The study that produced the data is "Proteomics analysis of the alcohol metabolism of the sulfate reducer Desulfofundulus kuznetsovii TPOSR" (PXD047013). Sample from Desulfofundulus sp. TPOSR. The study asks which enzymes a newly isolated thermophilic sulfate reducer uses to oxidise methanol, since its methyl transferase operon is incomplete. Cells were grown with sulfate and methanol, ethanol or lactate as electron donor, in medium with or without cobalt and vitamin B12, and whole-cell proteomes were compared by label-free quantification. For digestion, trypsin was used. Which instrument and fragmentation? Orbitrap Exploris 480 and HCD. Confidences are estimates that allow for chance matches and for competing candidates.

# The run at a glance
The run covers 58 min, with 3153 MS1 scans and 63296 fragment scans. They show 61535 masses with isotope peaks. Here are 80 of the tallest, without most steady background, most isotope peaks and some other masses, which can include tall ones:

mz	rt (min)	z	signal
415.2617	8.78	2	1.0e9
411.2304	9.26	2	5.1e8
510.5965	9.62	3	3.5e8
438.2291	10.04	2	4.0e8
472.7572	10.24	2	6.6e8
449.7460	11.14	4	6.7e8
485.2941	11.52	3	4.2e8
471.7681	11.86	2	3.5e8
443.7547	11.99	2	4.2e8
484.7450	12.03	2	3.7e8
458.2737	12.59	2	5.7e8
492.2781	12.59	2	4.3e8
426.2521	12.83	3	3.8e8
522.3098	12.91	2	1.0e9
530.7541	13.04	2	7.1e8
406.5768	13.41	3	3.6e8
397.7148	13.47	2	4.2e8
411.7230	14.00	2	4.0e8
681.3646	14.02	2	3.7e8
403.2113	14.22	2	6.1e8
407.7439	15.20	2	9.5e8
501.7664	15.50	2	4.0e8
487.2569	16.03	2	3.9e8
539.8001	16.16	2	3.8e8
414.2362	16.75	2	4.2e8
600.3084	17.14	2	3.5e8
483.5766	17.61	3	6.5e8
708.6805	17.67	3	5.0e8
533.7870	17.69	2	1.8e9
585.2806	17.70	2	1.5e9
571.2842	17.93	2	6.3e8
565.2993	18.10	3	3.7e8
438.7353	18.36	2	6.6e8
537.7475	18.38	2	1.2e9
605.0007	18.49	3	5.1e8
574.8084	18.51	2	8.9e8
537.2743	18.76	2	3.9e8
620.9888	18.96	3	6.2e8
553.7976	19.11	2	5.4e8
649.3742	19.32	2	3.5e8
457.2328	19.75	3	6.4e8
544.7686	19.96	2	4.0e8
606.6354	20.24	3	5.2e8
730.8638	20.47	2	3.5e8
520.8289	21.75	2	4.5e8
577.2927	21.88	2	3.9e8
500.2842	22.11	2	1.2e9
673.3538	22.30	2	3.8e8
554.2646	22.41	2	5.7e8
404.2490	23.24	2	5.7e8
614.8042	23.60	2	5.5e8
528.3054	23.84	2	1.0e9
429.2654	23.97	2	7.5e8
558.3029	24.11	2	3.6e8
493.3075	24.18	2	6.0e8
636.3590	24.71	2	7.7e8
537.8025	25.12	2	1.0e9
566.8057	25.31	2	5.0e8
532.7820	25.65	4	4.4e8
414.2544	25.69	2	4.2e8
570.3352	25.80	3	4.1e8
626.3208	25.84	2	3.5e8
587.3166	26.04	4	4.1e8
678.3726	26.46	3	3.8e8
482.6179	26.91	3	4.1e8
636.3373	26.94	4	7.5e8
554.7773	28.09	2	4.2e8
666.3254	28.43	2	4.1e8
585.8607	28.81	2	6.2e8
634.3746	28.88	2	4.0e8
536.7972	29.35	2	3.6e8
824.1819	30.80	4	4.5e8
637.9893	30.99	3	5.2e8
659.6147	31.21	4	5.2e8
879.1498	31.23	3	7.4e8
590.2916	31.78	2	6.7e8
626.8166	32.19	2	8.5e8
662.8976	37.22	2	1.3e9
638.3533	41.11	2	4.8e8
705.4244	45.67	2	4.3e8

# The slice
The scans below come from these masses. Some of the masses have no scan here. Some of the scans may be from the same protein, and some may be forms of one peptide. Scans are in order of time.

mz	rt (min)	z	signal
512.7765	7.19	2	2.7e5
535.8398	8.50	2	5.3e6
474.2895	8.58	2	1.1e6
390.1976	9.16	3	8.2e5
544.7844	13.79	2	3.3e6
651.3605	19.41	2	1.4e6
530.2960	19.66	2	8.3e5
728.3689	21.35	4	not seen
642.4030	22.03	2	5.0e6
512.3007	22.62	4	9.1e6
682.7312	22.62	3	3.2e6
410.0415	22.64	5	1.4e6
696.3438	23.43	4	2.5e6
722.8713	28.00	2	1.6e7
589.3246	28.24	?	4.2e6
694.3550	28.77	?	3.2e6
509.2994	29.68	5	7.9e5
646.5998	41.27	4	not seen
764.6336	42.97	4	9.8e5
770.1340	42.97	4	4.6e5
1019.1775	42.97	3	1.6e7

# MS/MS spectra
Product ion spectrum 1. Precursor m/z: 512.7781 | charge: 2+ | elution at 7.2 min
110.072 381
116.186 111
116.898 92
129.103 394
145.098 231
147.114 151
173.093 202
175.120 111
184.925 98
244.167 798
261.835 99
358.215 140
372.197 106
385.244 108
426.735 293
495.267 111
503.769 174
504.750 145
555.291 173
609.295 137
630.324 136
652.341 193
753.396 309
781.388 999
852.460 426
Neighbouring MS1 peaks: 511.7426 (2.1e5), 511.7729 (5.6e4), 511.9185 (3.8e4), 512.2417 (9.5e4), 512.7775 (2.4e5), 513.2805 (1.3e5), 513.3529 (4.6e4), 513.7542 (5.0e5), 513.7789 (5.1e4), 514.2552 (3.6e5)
Peptide candidates: {"TAPREPEPK": 0.99}
Peak assignments:
- 129.103: y1-H2O+
- 145.098: a2+
- 147.114: y1+
- 173.093: b2+
- 244.167: y2+
- 426.735: y7++
- 503.769: precursor-H2O++
- 555.291: b5+
- 652.341: b6+
- 753.396: a7+
- 781.388: b7+
- 852.460: y7+

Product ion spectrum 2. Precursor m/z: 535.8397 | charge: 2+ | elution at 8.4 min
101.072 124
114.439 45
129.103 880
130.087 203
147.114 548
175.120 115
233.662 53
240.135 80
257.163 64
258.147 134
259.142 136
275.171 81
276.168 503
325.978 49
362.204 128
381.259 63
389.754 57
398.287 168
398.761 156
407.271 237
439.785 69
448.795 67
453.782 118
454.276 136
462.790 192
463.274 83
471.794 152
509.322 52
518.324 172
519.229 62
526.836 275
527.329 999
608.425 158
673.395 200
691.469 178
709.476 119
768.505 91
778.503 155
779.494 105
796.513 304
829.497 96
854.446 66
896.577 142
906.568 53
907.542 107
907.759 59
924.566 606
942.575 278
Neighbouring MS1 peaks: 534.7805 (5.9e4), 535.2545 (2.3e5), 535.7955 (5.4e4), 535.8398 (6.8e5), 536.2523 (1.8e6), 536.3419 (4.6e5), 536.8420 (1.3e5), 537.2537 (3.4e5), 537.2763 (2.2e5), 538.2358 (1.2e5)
Peptide candidates: {"KLRPLTSQK": 0.99}
Peak assignments:
- 101.072: immonium Q
- 129.103: y1-H2O+
- 130.087: y1-NH3+
- 147.114: y1+
- 257.163: y2-H2O+
- 258.147: y2-NH3+
- 275.171: y2+
- 362.204: y3+
- 381.259: b3-NH3+
- 389.754: b7-H2O++
- 398.287: b3+
- 398.761: b7++
- 453.782: b8-H2O++
- 454.276: b8-NH3++
- 462.790: b8++
- 463.274: y8-NH3++
- 471.794: y8++
- 526.836: precursor-H2O++
- 527.329: precursor-NH3++
- 608.425: b5+
- 673.395: y6+
- 691.469: b6-H2O+
- 709.476: b6+
- 778.503: b7-H2O+
- 779.494: b7-NH3+
- 796.513: b7+
- 829.497: y7+
- 896.577: a8+
- 906.568: b8-H2O+
- 907.542: b8-NH3+
- 924.566: b8+
- 942.575: y8+

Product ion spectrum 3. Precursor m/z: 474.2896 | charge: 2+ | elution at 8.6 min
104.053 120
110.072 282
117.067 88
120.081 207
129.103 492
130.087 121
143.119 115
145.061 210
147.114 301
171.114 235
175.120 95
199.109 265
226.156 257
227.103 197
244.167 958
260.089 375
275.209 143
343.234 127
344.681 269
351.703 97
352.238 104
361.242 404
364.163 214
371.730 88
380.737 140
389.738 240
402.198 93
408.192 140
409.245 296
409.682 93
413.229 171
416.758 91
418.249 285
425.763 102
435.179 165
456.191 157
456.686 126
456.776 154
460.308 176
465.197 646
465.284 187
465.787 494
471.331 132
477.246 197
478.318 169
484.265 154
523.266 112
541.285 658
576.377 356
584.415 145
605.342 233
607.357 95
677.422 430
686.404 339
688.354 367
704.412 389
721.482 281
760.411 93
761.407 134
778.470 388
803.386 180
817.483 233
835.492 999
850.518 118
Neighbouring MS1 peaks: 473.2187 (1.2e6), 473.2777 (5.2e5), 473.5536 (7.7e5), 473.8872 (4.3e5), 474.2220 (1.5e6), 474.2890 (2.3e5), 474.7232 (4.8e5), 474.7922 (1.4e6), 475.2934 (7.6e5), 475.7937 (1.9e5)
Peptide candidates: {"PEHLKVPK": 0.99}
Peak assignments:
- 110.072: immonium H
- 129.103: y1-H2O+
- 130.087: y1-NH3+
- 147.114: y1+
- 199.109: a2+
- 226.156: y2-H2O+
- 227.103: b2+
- 244.167: y2+
- 343.234: y3+
- 361.242: y6++
- 364.163: b3+
- 416.758: y7-H2O++
- 425.763: y7++
- 465.284: precursor-H2O++
- 471.331: y4+
- 477.246: b4+
- 478.318: int HLKV
- 584.415: y5+
- 605.342: b5+
- 686.404: b6-H2O+
- 704.412: b6+
- 721.482: y6+
- 850.518: y7+

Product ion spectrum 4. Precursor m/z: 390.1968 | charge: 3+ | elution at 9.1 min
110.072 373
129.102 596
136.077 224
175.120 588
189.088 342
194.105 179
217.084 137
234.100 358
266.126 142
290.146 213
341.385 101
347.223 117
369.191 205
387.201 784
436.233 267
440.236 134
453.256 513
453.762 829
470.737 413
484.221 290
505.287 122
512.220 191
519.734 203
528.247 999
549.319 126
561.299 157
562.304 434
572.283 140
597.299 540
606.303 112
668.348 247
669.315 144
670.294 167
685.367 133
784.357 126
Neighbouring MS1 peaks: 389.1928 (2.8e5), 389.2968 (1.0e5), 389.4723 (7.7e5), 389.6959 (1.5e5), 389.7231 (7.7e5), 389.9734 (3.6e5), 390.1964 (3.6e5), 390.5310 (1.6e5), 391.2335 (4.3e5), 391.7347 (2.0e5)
Peptide candidates: {"IDRPDANPDR": 0.99}
Peak assignments:
- 175.120: y1+
- 194.105: y3++
- 290.146: y2+
- 369.191: y3-H2O+
- 387.201: y3+
- 470.737: y8++
- 484.221: y4-NH3+
- 519.734: y9-NH3++
- 528.247: y9++
- 572.283: y5+
- 597.299: b5+
- 668.348: b6+
- 670.294: y6-NH3+
- 784.357: y7+

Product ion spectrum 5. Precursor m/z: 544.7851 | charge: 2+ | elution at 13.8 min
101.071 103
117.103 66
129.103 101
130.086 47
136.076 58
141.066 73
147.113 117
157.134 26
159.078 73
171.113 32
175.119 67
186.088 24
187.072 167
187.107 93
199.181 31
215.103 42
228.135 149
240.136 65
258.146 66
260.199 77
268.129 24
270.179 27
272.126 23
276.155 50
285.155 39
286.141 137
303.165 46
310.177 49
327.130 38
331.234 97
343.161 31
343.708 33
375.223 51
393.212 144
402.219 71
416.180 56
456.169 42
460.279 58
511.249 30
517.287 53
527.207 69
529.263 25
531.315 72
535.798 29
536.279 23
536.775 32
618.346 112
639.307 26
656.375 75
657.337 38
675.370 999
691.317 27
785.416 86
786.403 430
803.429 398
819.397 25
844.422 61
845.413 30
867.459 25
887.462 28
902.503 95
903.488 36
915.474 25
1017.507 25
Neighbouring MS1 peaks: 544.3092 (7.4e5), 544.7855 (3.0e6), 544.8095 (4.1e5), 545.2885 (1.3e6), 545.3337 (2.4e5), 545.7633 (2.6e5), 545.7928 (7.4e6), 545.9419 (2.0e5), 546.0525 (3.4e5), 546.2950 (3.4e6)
Peptide candidates: {"ADVQGSAEALK": 0.99}
Peak assignments:
- 101.071: immonium Q
- 129.103: y1-H2O+
- 130.086: y1-NH3+
- 147.113: y1+
- 159.078: a2+
- 186.088: int QG
- 187.072: b2+
- 187.107: int DV-CO
- 215.103: int DV
- 228.135: int VQ
- 258.146: a3+
- 260.199: y2+
- 268.129: b3-H2O+
- 272.126: int AEA
- 285.155: int VQG
- 286.141: b3+
- 331.234: y3+
- 343.161: int DVQ
- 393.212: y8-H2O++
- 402.219: y8++
- 460.279: y4+
- 531.315: y5+
- 618.346: y6+
- 675.370: y7+
- 785.416: y8-H2O+
- 786.403: y8-NH3+
- 803.429: y8+
- 902.503: y9+

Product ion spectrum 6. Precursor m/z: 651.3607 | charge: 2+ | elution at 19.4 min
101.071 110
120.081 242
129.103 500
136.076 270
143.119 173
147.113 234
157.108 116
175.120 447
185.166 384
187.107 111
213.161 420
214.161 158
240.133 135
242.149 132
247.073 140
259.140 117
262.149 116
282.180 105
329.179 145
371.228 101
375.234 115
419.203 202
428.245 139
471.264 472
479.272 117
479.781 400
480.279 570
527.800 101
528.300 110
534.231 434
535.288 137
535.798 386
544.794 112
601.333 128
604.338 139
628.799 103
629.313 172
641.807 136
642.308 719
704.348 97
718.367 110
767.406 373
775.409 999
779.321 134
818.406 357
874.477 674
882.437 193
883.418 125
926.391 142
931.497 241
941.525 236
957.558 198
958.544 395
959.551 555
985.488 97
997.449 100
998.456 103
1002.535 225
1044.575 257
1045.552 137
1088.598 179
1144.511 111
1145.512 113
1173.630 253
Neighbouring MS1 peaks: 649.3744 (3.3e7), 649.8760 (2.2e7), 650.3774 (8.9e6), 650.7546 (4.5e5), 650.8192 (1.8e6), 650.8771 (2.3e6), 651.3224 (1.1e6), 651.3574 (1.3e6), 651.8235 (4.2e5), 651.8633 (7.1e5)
Peptide candidates: {"KELLNETLADR": 0.99}
Peak assignments:
- 157.108: y1-H2O+
- 175.120: y1+
- 240.133: b2-H2O+
- 371.228: b3+
- 471.264: b8++
- 704.348: y6+
- 818.406: y7+
- 931.497: y8+
- 941.525: b8+
- 1044.575: y9+
- 1173.630: y10+

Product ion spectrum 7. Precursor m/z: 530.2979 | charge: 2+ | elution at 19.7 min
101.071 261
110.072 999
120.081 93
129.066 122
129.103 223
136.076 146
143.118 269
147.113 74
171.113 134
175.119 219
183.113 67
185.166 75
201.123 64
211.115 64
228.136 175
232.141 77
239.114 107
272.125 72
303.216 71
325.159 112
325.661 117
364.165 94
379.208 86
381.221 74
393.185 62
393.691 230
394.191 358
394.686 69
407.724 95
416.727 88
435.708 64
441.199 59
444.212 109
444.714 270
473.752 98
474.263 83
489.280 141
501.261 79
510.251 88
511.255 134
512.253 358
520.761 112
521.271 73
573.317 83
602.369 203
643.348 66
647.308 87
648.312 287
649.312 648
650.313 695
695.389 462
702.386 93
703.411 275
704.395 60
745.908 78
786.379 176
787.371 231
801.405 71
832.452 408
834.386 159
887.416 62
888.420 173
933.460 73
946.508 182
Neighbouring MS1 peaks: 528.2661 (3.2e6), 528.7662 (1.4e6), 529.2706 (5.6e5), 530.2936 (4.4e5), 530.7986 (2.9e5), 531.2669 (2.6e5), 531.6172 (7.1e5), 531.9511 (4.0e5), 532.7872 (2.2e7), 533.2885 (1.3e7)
Peptide candidates: {"LNETLADRK": 0.99}
Peak assignments:
- 129.103: y1-H2O+
- 147.113: y1+
- 228.136: b2+
- 303.216: y2+
- 407.724: y7-H2O++
- 416.727: y7++
- 441.199: b4-NH3+
- 473.752: y8++
- 489.280: y4+
- 602.369: y5+
- 703.411: y6+
- 832.452: y7+
- 946.508: y8+

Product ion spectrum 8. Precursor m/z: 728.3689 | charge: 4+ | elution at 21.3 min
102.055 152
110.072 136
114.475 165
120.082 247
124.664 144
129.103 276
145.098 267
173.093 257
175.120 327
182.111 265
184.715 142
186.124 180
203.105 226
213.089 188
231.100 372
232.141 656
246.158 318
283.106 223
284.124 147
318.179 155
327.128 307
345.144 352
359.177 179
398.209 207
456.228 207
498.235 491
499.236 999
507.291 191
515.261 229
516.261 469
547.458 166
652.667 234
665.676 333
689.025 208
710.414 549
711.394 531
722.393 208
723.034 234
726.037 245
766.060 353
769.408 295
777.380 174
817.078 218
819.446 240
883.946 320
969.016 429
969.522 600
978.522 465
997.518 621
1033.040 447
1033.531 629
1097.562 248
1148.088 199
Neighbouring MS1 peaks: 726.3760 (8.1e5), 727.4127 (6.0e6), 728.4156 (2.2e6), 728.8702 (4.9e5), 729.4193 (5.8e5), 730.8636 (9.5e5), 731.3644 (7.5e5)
Peptide candidates: {"ETNVTATEAGGITQHIGAYQVEHNNKK": 0.90}
Peak assignments:
- 102.055: a1+
- 110.072: immonium H
- 129.103: y1-H2O+
- 203.105: a2+
- 213.089: b2-H2O+
- 231.100: b2+
- 327.128: b3-H2O+
- 345.144: b3+
- 689.025: y19+++
- 769.408: y6+
- 883.946: y15++
- 969.016: y17++
- 969.522: y17++ 13C
- 978.522: y8-H2O+
- 997.518: y18++
- 1033.040: y19++
- 1097.562: y20++
- 1148.088: y21++

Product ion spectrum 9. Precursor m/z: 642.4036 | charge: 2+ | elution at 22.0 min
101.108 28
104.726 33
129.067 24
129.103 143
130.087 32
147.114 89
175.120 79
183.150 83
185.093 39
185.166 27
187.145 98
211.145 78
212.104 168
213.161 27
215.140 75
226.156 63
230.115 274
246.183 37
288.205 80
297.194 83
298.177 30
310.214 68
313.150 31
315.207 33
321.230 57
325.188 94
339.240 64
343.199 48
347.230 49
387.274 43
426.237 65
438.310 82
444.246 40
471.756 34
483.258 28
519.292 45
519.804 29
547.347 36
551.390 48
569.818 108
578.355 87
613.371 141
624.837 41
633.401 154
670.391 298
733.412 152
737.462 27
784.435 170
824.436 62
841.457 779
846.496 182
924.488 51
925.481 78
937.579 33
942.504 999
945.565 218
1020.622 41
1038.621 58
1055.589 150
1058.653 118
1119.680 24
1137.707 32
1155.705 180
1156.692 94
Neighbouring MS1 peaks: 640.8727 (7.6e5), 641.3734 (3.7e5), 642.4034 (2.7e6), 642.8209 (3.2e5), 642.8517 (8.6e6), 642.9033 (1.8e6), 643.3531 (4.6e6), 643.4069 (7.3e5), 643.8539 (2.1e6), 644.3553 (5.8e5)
Peptide candidates: {"KPIVIGESITVK": 0.99}
Peak assignments:
- 101.108: a1+
- 129.103: y1-H2O+
- 130.087: y1-NH3+
- 147.114: y1+
- 226.156: b2+
- 246.183: y2+
- 310.214: int PIV
- 321.230: b3-H2O+
- 339.240: b3+
- 347.230: y3+
- 438.310: b4+
- 547.347: y5+
- 551.390: b5+
- 578.355: y11++
- 633.401: precursor-H2O++
- 733.412: y7+
- 737.462: b7+
- 846.496: y8+
- 937.579: b9+
- 945.565: y9+
- 1020.622: b10-H2O+
- 1038.621: b10+
- 1058.653: y10+
- 1119.680: b11-H2O+
- 1155.705: y11+
Likely co-fragmented peptide: GATLTGNGPEVLR, charge 2, m/z 642.85; its peaks: b2+ 129.067, y1+ 175.120, b3+ 230.115, y2+ 288.205, b4+ 343.199, y3+ 387.274, b5+ 444.246, y5+ 613.371, y6+ 670.391, y7+ 784.435, y8+ 841.457, y9+ 942.504, y10+ 1055.589

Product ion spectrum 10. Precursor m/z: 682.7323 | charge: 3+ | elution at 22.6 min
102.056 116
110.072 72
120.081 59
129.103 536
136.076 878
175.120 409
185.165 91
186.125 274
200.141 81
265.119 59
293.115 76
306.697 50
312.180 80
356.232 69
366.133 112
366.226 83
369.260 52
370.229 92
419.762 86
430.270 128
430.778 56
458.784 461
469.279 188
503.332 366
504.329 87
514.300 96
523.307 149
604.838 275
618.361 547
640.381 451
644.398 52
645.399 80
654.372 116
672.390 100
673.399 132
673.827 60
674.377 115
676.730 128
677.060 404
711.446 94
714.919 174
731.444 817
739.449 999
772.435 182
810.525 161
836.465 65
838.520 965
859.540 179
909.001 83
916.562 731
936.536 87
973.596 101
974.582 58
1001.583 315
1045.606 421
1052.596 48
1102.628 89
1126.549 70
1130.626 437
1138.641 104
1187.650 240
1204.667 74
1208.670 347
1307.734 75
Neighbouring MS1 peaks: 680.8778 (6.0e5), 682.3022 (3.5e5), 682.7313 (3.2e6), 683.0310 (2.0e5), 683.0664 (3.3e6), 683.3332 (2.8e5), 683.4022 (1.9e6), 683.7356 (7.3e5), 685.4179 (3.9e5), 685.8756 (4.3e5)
Peptide candidates: {"VIRDGVVVYEGKLDSLKR": 0.99}
Peak assignments:
- 102.056: immonium E
- 136.076: immonium Y
- 175.120: y1+
- 185.165: a2+
- 186.125: int GK
- 200.141: y3-NH3++
- 265.119: int YE-CO
- 293.115: int YE
- 312.180: b6-NH3++
- 366.226: y6++
- 369.260: b3+
- 370.229: b7++
- 419.762: b8++
- 430.270: y7++
- 458.784: y8++
- 503.332: y4+
- 514.300: y9-H2O++
- 523.307: y9++
- 604.838: y10++
- 618.361: y5+
- 640.381: b6+
- 654.372: y11++
- 676.730: precursor-H2O+++
- 677.060: precursor-NH3+++
- 714.919: b13++
- 731.444: y6+
- 739.449: b7+
- 772.435: b14++
- 810.525: a8+
- 838.520: b8+
- 859.540: y7+
- 909.001: y16-NH3++
- 916.562: y8+
- 936.536: b17++
- 1001.583: b9+
- 1045.606: y9+
- 1102.628: a10+
- 1130.626: b10+
- 1187.650: b11+
- 1208.670: y10+
- 1307.734: y11+

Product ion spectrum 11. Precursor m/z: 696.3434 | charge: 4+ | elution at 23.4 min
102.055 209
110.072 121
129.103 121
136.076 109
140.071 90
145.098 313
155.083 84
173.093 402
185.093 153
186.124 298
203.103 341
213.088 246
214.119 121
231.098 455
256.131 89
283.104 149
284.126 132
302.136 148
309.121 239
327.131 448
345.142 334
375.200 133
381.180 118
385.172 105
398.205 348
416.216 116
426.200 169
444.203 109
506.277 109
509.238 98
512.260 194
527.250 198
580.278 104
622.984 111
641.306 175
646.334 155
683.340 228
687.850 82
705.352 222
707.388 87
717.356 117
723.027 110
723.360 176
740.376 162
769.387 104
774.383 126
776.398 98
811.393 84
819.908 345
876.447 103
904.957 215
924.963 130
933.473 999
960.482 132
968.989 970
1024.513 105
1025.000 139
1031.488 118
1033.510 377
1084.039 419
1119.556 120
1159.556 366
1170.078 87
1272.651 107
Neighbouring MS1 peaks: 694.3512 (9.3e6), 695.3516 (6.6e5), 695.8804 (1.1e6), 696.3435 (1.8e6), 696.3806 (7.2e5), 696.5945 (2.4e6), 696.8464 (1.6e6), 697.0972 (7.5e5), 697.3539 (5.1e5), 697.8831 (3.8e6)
Relative to scan 8, the neutral mass is about 128.10 Da lighter. The peaks in common include that scan's b2+ and b3+. Moved by the same mass, divided by the ion's charge: scan 8's y6+ to 641.306 (y5+ here), y15++ to 819.908 (y14++ here), y17++ to 904.957 (y16++ here), y18++ to 933.473 (y17++ here), y19++ to 968.989 (y18++ here).
Peptide candidates: {"ETNVTATEAGGITQHIGAYQVEHNNK": 0.99}
Peak assignments:
- 102.055: a1+
- 110.072: immonium H
- 129.103: y1-H2O+
- 136.076: immonium Y
- 145.098: int TA-CO
- 155.083: int TA-H2O
- 173.093: int TA
- 186.124: int NV-CO
- 203.103: a2+
- 213.088: b2-H2O+
- 214.119: int NV
- 231.098: b2+
- 284.126: int ATE-H2O
- 302.136: int ATE
- 327.131: b3-H2O+
- 345.142: b3+
- 375.200: y3+
- 416.216: int TNVT
- 426.200: b4-H2O+
- 512.260: y4+
- 527.250: b5-H2O+
- 580.278: y10++
- 641.306: y5+
- 646.334: y18+++
- 705.352: y12++
- 723.027: y20+++
- 723.360: y20+++ 13C
- 740.376: y6+
- 769.387: y13++
- 811.393: y14-NH3++
- 819.908: y14++
- 876.447: b18++
- 904.957: y16++
- 924.963: y17-NH3++
- 933.473: y17++
- 960.482: y18-NH3++
- 968.989: y18++
- 1024.513: y19-H2O++
- 1025.000: y19-NH3++
- 1031.488: y8+
- 1033.510: y19++
- 1084.039: y20++
- 1119.556: y21++
- 1159.556: y10+
- 1170.078: y22++
- 1272.651: y11+

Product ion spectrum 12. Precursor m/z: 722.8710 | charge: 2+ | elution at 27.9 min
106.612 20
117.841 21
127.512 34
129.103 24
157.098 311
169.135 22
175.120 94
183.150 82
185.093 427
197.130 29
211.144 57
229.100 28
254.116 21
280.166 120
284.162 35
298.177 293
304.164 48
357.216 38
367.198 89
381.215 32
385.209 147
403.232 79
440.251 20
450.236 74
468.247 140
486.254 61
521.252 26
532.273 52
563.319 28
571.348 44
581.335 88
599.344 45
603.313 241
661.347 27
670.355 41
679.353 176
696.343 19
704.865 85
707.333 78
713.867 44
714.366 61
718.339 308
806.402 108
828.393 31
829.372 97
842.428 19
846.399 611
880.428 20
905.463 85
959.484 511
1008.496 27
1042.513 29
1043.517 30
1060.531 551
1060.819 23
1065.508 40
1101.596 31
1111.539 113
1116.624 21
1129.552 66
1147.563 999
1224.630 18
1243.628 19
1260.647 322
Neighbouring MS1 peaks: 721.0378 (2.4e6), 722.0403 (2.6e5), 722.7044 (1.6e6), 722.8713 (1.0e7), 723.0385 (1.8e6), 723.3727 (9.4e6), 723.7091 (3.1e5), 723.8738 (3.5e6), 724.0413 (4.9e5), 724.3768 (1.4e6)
Peptide candidates: {"SPLSTLQDAEVER": 0.99}
Peak assignments:
- 157.098: a2+
- 175.120: y1+
- 183.150: int PL-CO
- 185.093: b2+
- 211.144: int PL
- 280.166: b3-H2O+
- 298.177: b3+
- 304.164: y2+
- 357.216: a4+
- 367.198: b4-H2O+
- 385.209: b4+
- 403.232: y3+
- 468.247: b5-H2O+
- 486.254: b5+
- 532.273: y4+
- 571.348: a6+
- 581.335: b6-H2O+
- 599.344: b6+
- 603.313: y5+
- 670.355: y12-H2O++
- 679.353: y12++
- 713.867: precursor-H2O++
- 714.366: precursor-H2O++ 13C
- 718.339: y6+
- 828.393: y7-H2O+
- 829.372: y7-NH3+
- 842.428: b8+
- 846.399: y7+
- 959.484: y8+
- 1042.513: b10+
- 1043.517: b10+ 13C
- 1060.531: y9+
- 1129.552: y10-H2O+
- 1147.563: y10+
- 1243.628: y11-NH3+
- 1260.647: y11+

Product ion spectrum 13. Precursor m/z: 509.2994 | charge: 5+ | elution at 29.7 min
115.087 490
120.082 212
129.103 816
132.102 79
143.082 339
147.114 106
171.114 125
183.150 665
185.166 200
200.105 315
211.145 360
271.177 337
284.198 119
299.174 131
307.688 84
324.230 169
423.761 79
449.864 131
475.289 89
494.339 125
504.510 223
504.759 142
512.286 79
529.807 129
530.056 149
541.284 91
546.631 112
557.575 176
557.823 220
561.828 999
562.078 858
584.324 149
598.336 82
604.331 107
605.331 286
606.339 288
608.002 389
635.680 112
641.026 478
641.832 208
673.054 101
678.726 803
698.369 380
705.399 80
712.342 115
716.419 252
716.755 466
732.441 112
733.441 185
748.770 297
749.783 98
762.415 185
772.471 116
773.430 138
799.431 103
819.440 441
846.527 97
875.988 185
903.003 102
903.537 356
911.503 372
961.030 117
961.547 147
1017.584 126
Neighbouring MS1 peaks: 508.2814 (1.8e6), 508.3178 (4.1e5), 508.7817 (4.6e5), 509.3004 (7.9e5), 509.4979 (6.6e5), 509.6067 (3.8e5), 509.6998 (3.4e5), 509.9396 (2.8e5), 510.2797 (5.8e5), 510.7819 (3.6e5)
Peptide candidates: {"AAGVPIIVAINKIDRPDANPDRVK": 0.99}
Peak assignments:
- 115.087: a2+
- 129.103: y1-H2O+
- 143.082: b2+
- 147.114: y1+
- 200.105: b3+
- 271.177: a4+
- 284.198: int IVA
- 299.174: b4+
- 307.688: y5++
- 324.230: int PII
- 494.339: int PIIVA
- 546.631: y14+++
- 584.324: y10++
- 608.002: y16+++
- 641.026: y17+++
- 641.832: y11++
- 678.726: y18+++
- 698.369: y12++
- 716.419: y19+++
- 716.755: y19+++ 13C
- 748.770: y20+++
- 762.415: y13++
- 799.431: y7+
- 819.440: y14++
- 875.988: y15++
- 903.003: y16-NH3++
- 911.503: y16++
- 961.030: y17++
- 1017.584: y18++

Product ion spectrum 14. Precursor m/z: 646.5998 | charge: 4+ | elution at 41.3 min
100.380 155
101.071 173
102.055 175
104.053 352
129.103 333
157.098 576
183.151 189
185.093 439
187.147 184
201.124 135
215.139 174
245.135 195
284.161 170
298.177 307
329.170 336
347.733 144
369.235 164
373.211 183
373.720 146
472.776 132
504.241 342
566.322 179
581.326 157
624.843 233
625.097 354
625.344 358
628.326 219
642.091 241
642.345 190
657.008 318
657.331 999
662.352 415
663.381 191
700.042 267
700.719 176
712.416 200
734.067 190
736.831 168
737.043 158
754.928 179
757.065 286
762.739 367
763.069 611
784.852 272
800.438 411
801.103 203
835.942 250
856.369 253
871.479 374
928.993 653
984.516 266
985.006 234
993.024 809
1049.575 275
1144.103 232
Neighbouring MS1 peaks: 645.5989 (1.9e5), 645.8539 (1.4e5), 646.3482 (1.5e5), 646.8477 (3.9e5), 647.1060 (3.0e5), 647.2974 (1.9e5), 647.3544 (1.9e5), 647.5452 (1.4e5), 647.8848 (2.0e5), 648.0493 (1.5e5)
Peptide candidates: {"SPLSTLQDAEVERVLAELKGGNEK": 0.90}
Peak assignments:
- 101.071: immonium Q
- 102.055: immonium E
- 129.103: y1-H2O+
- 157.098: a2+
- 185.093: b2+
- 187.147: int TL-CO
- 201.124: int LS
- 215.139: int TL
- 298.177: b3+
- 373.211: y7++
- 504.241: y5+
- 581.326: y16+++
- 624.843: y23++++
- 625.097: y23++++ 13C
- 625.344: y23++++ 13C2
- 642.091: precursor-H2O++++
- 642.345: precursor-NH3++++
- 662.352: y18+++
- 700.042: y19+++
- 762.739: y21+++
- 763.069: y21+++ 13C
- 800.438: y22+++
- 835.942: y15++
- 871.479: y16++
- 928.993: y17++
- 984.516: y18-NH3++
- 993.024: y18++
- 1049.575: y19++

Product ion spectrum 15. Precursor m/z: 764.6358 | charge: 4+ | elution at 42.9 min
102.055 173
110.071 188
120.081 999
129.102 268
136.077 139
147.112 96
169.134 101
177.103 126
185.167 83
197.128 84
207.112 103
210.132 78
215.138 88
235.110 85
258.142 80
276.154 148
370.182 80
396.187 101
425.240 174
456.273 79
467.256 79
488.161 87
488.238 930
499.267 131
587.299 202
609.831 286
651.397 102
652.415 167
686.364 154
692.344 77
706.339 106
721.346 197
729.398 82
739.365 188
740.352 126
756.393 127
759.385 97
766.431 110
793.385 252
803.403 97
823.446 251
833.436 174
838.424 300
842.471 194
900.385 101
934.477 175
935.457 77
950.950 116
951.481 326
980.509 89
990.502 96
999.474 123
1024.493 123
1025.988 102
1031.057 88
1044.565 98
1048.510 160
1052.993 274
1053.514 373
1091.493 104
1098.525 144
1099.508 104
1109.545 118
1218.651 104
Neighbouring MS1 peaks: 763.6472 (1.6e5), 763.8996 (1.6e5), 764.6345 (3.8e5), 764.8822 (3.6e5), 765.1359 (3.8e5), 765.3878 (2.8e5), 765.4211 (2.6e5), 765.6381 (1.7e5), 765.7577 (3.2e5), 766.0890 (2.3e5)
Peptide candidates: {"AGPSTPVEVLGFSEVPHAGDQFFVVPDEK": 0.90}
Peak assignments:
- 102.055: immonium E
- 110.071: immonium H
- 120.081: immonium F
- 129.102: y1-H2O+
- 147.112: y1+
- 169.134: int PV-CO
- 197.128: int PV
- 258.142: y2-H2O+
- 276.154: y2+
- 396.187: b5-H2O+
- 425.240: int PVEV
- 488.238: y4+
- 587.299: y5+
- 686.364: y6+
- 721.346: b8-H2O+
- 739.365: b8+
- 793.385: y14++
- 833.436: y7+
- 838.424: b9+
- 950.950: y17++
- 980.509: y8+
- 1024.493: y18++
- 1052.993: y19++
- 1109.545: y20++

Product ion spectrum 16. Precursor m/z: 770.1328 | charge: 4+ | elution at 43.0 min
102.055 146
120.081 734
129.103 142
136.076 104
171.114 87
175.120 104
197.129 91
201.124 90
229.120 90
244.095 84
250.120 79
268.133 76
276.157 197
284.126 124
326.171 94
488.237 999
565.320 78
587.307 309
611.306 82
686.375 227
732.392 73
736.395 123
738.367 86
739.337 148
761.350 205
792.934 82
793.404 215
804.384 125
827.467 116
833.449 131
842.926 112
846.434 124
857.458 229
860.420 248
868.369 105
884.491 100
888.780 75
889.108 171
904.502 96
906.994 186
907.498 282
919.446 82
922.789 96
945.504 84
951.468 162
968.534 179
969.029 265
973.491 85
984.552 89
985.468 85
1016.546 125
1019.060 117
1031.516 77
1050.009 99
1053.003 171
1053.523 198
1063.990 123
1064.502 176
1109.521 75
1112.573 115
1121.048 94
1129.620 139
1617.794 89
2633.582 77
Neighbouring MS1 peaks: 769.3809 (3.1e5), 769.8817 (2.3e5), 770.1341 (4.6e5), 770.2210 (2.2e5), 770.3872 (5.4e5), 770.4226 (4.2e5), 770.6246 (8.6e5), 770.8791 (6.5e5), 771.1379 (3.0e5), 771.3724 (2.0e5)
Peptide candidates: {"AGPSTPVEVLGFSEVPHAGDQFFVVPDEK with a sodium ion in place of a proton (+21.982 Da); the site is not settled": 0.40, "anything else": 0.60}
Peak assignments:
- 102.055: immonium E
- 120.081: immonium F
- 129.103: y1-H2O+
- 244.095: int AGD
- 276.157: y2+
- 326.171: int EVP
- 488.237: y4+
- 587.307: y5+
- 686.375: y6+
- 761.350: b8+
- 793.404: y14++
- 833.449: y7+
- 842.926: y15++
- 860.420: b9+
- 888.780: y24+++
- 889.108: y24+++ 13C
- 945.504: a10+
- 951.468: y26+++
- 973.491: b10+
- 985.468: b20++
- 1053.003: y19++

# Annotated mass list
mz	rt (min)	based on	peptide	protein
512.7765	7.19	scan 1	TAPREPEPK	infB
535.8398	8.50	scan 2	KLRPLTSQK	infB
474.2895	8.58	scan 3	PEHLKVPK	infB
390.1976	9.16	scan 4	IDRPDANPDR	infB
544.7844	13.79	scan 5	ADVQGSAEALK	infB
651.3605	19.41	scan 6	KELLNETLADR	infB
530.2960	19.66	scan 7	LNETLADRK	infB
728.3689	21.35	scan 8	ETNVTATEAGGITQHIGAYQVEHNNKK	infB
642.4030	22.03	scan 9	KPIVIGESITVK	infB
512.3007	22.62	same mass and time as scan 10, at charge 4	VIRDGVVVYEGKLDSLKR	infB
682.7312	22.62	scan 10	VIRDGVVVYEGKLDSLKR	infB
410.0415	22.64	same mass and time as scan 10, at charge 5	VIRDGVVVYEGKLDSLKR	infB
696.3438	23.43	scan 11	ETNVTATEAGGITQHIGAYQVEHNNK	infB
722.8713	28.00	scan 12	SPLSTLQDAEVER	infB
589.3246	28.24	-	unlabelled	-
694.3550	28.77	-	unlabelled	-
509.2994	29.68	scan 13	AAGVPIIVAINKIDRPDANPDRVK	infB
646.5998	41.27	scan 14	SPLSTLQDAEVERVLAELKGGNEK	infB
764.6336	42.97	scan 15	AGPSTPVEVLGFSEVPHAGDQFFVVPDEK	infB
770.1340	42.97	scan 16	AGPSTPVEVLGFSEVPHAGDQFFVVPDEK, carrying a sodium ion in place of a proton (+21.982 Da) at an undetermined site (only a guess)	infB, if the peptide is right
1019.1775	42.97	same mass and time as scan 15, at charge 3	AGPSTPVEVLGFSEVPHAGDQFFVVPDEK	infB

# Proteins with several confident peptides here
- Scans 1, 2, 3, 4, 5, 6, 7, 8, 9, 10, 11, 12, 13, 14 and 15: 15 peptides of Translation initiation factor IF-2 (infB, A0A1M6B4N7, Desulfofundulus thermosubterraneus). These scans cover residues 33-56, 189-196, 231-250, 253-261, 267-278, 373-399, 448-471, 580-608, 656-666 and 791-808 of its 851 residues. Scan 16 may belong here too.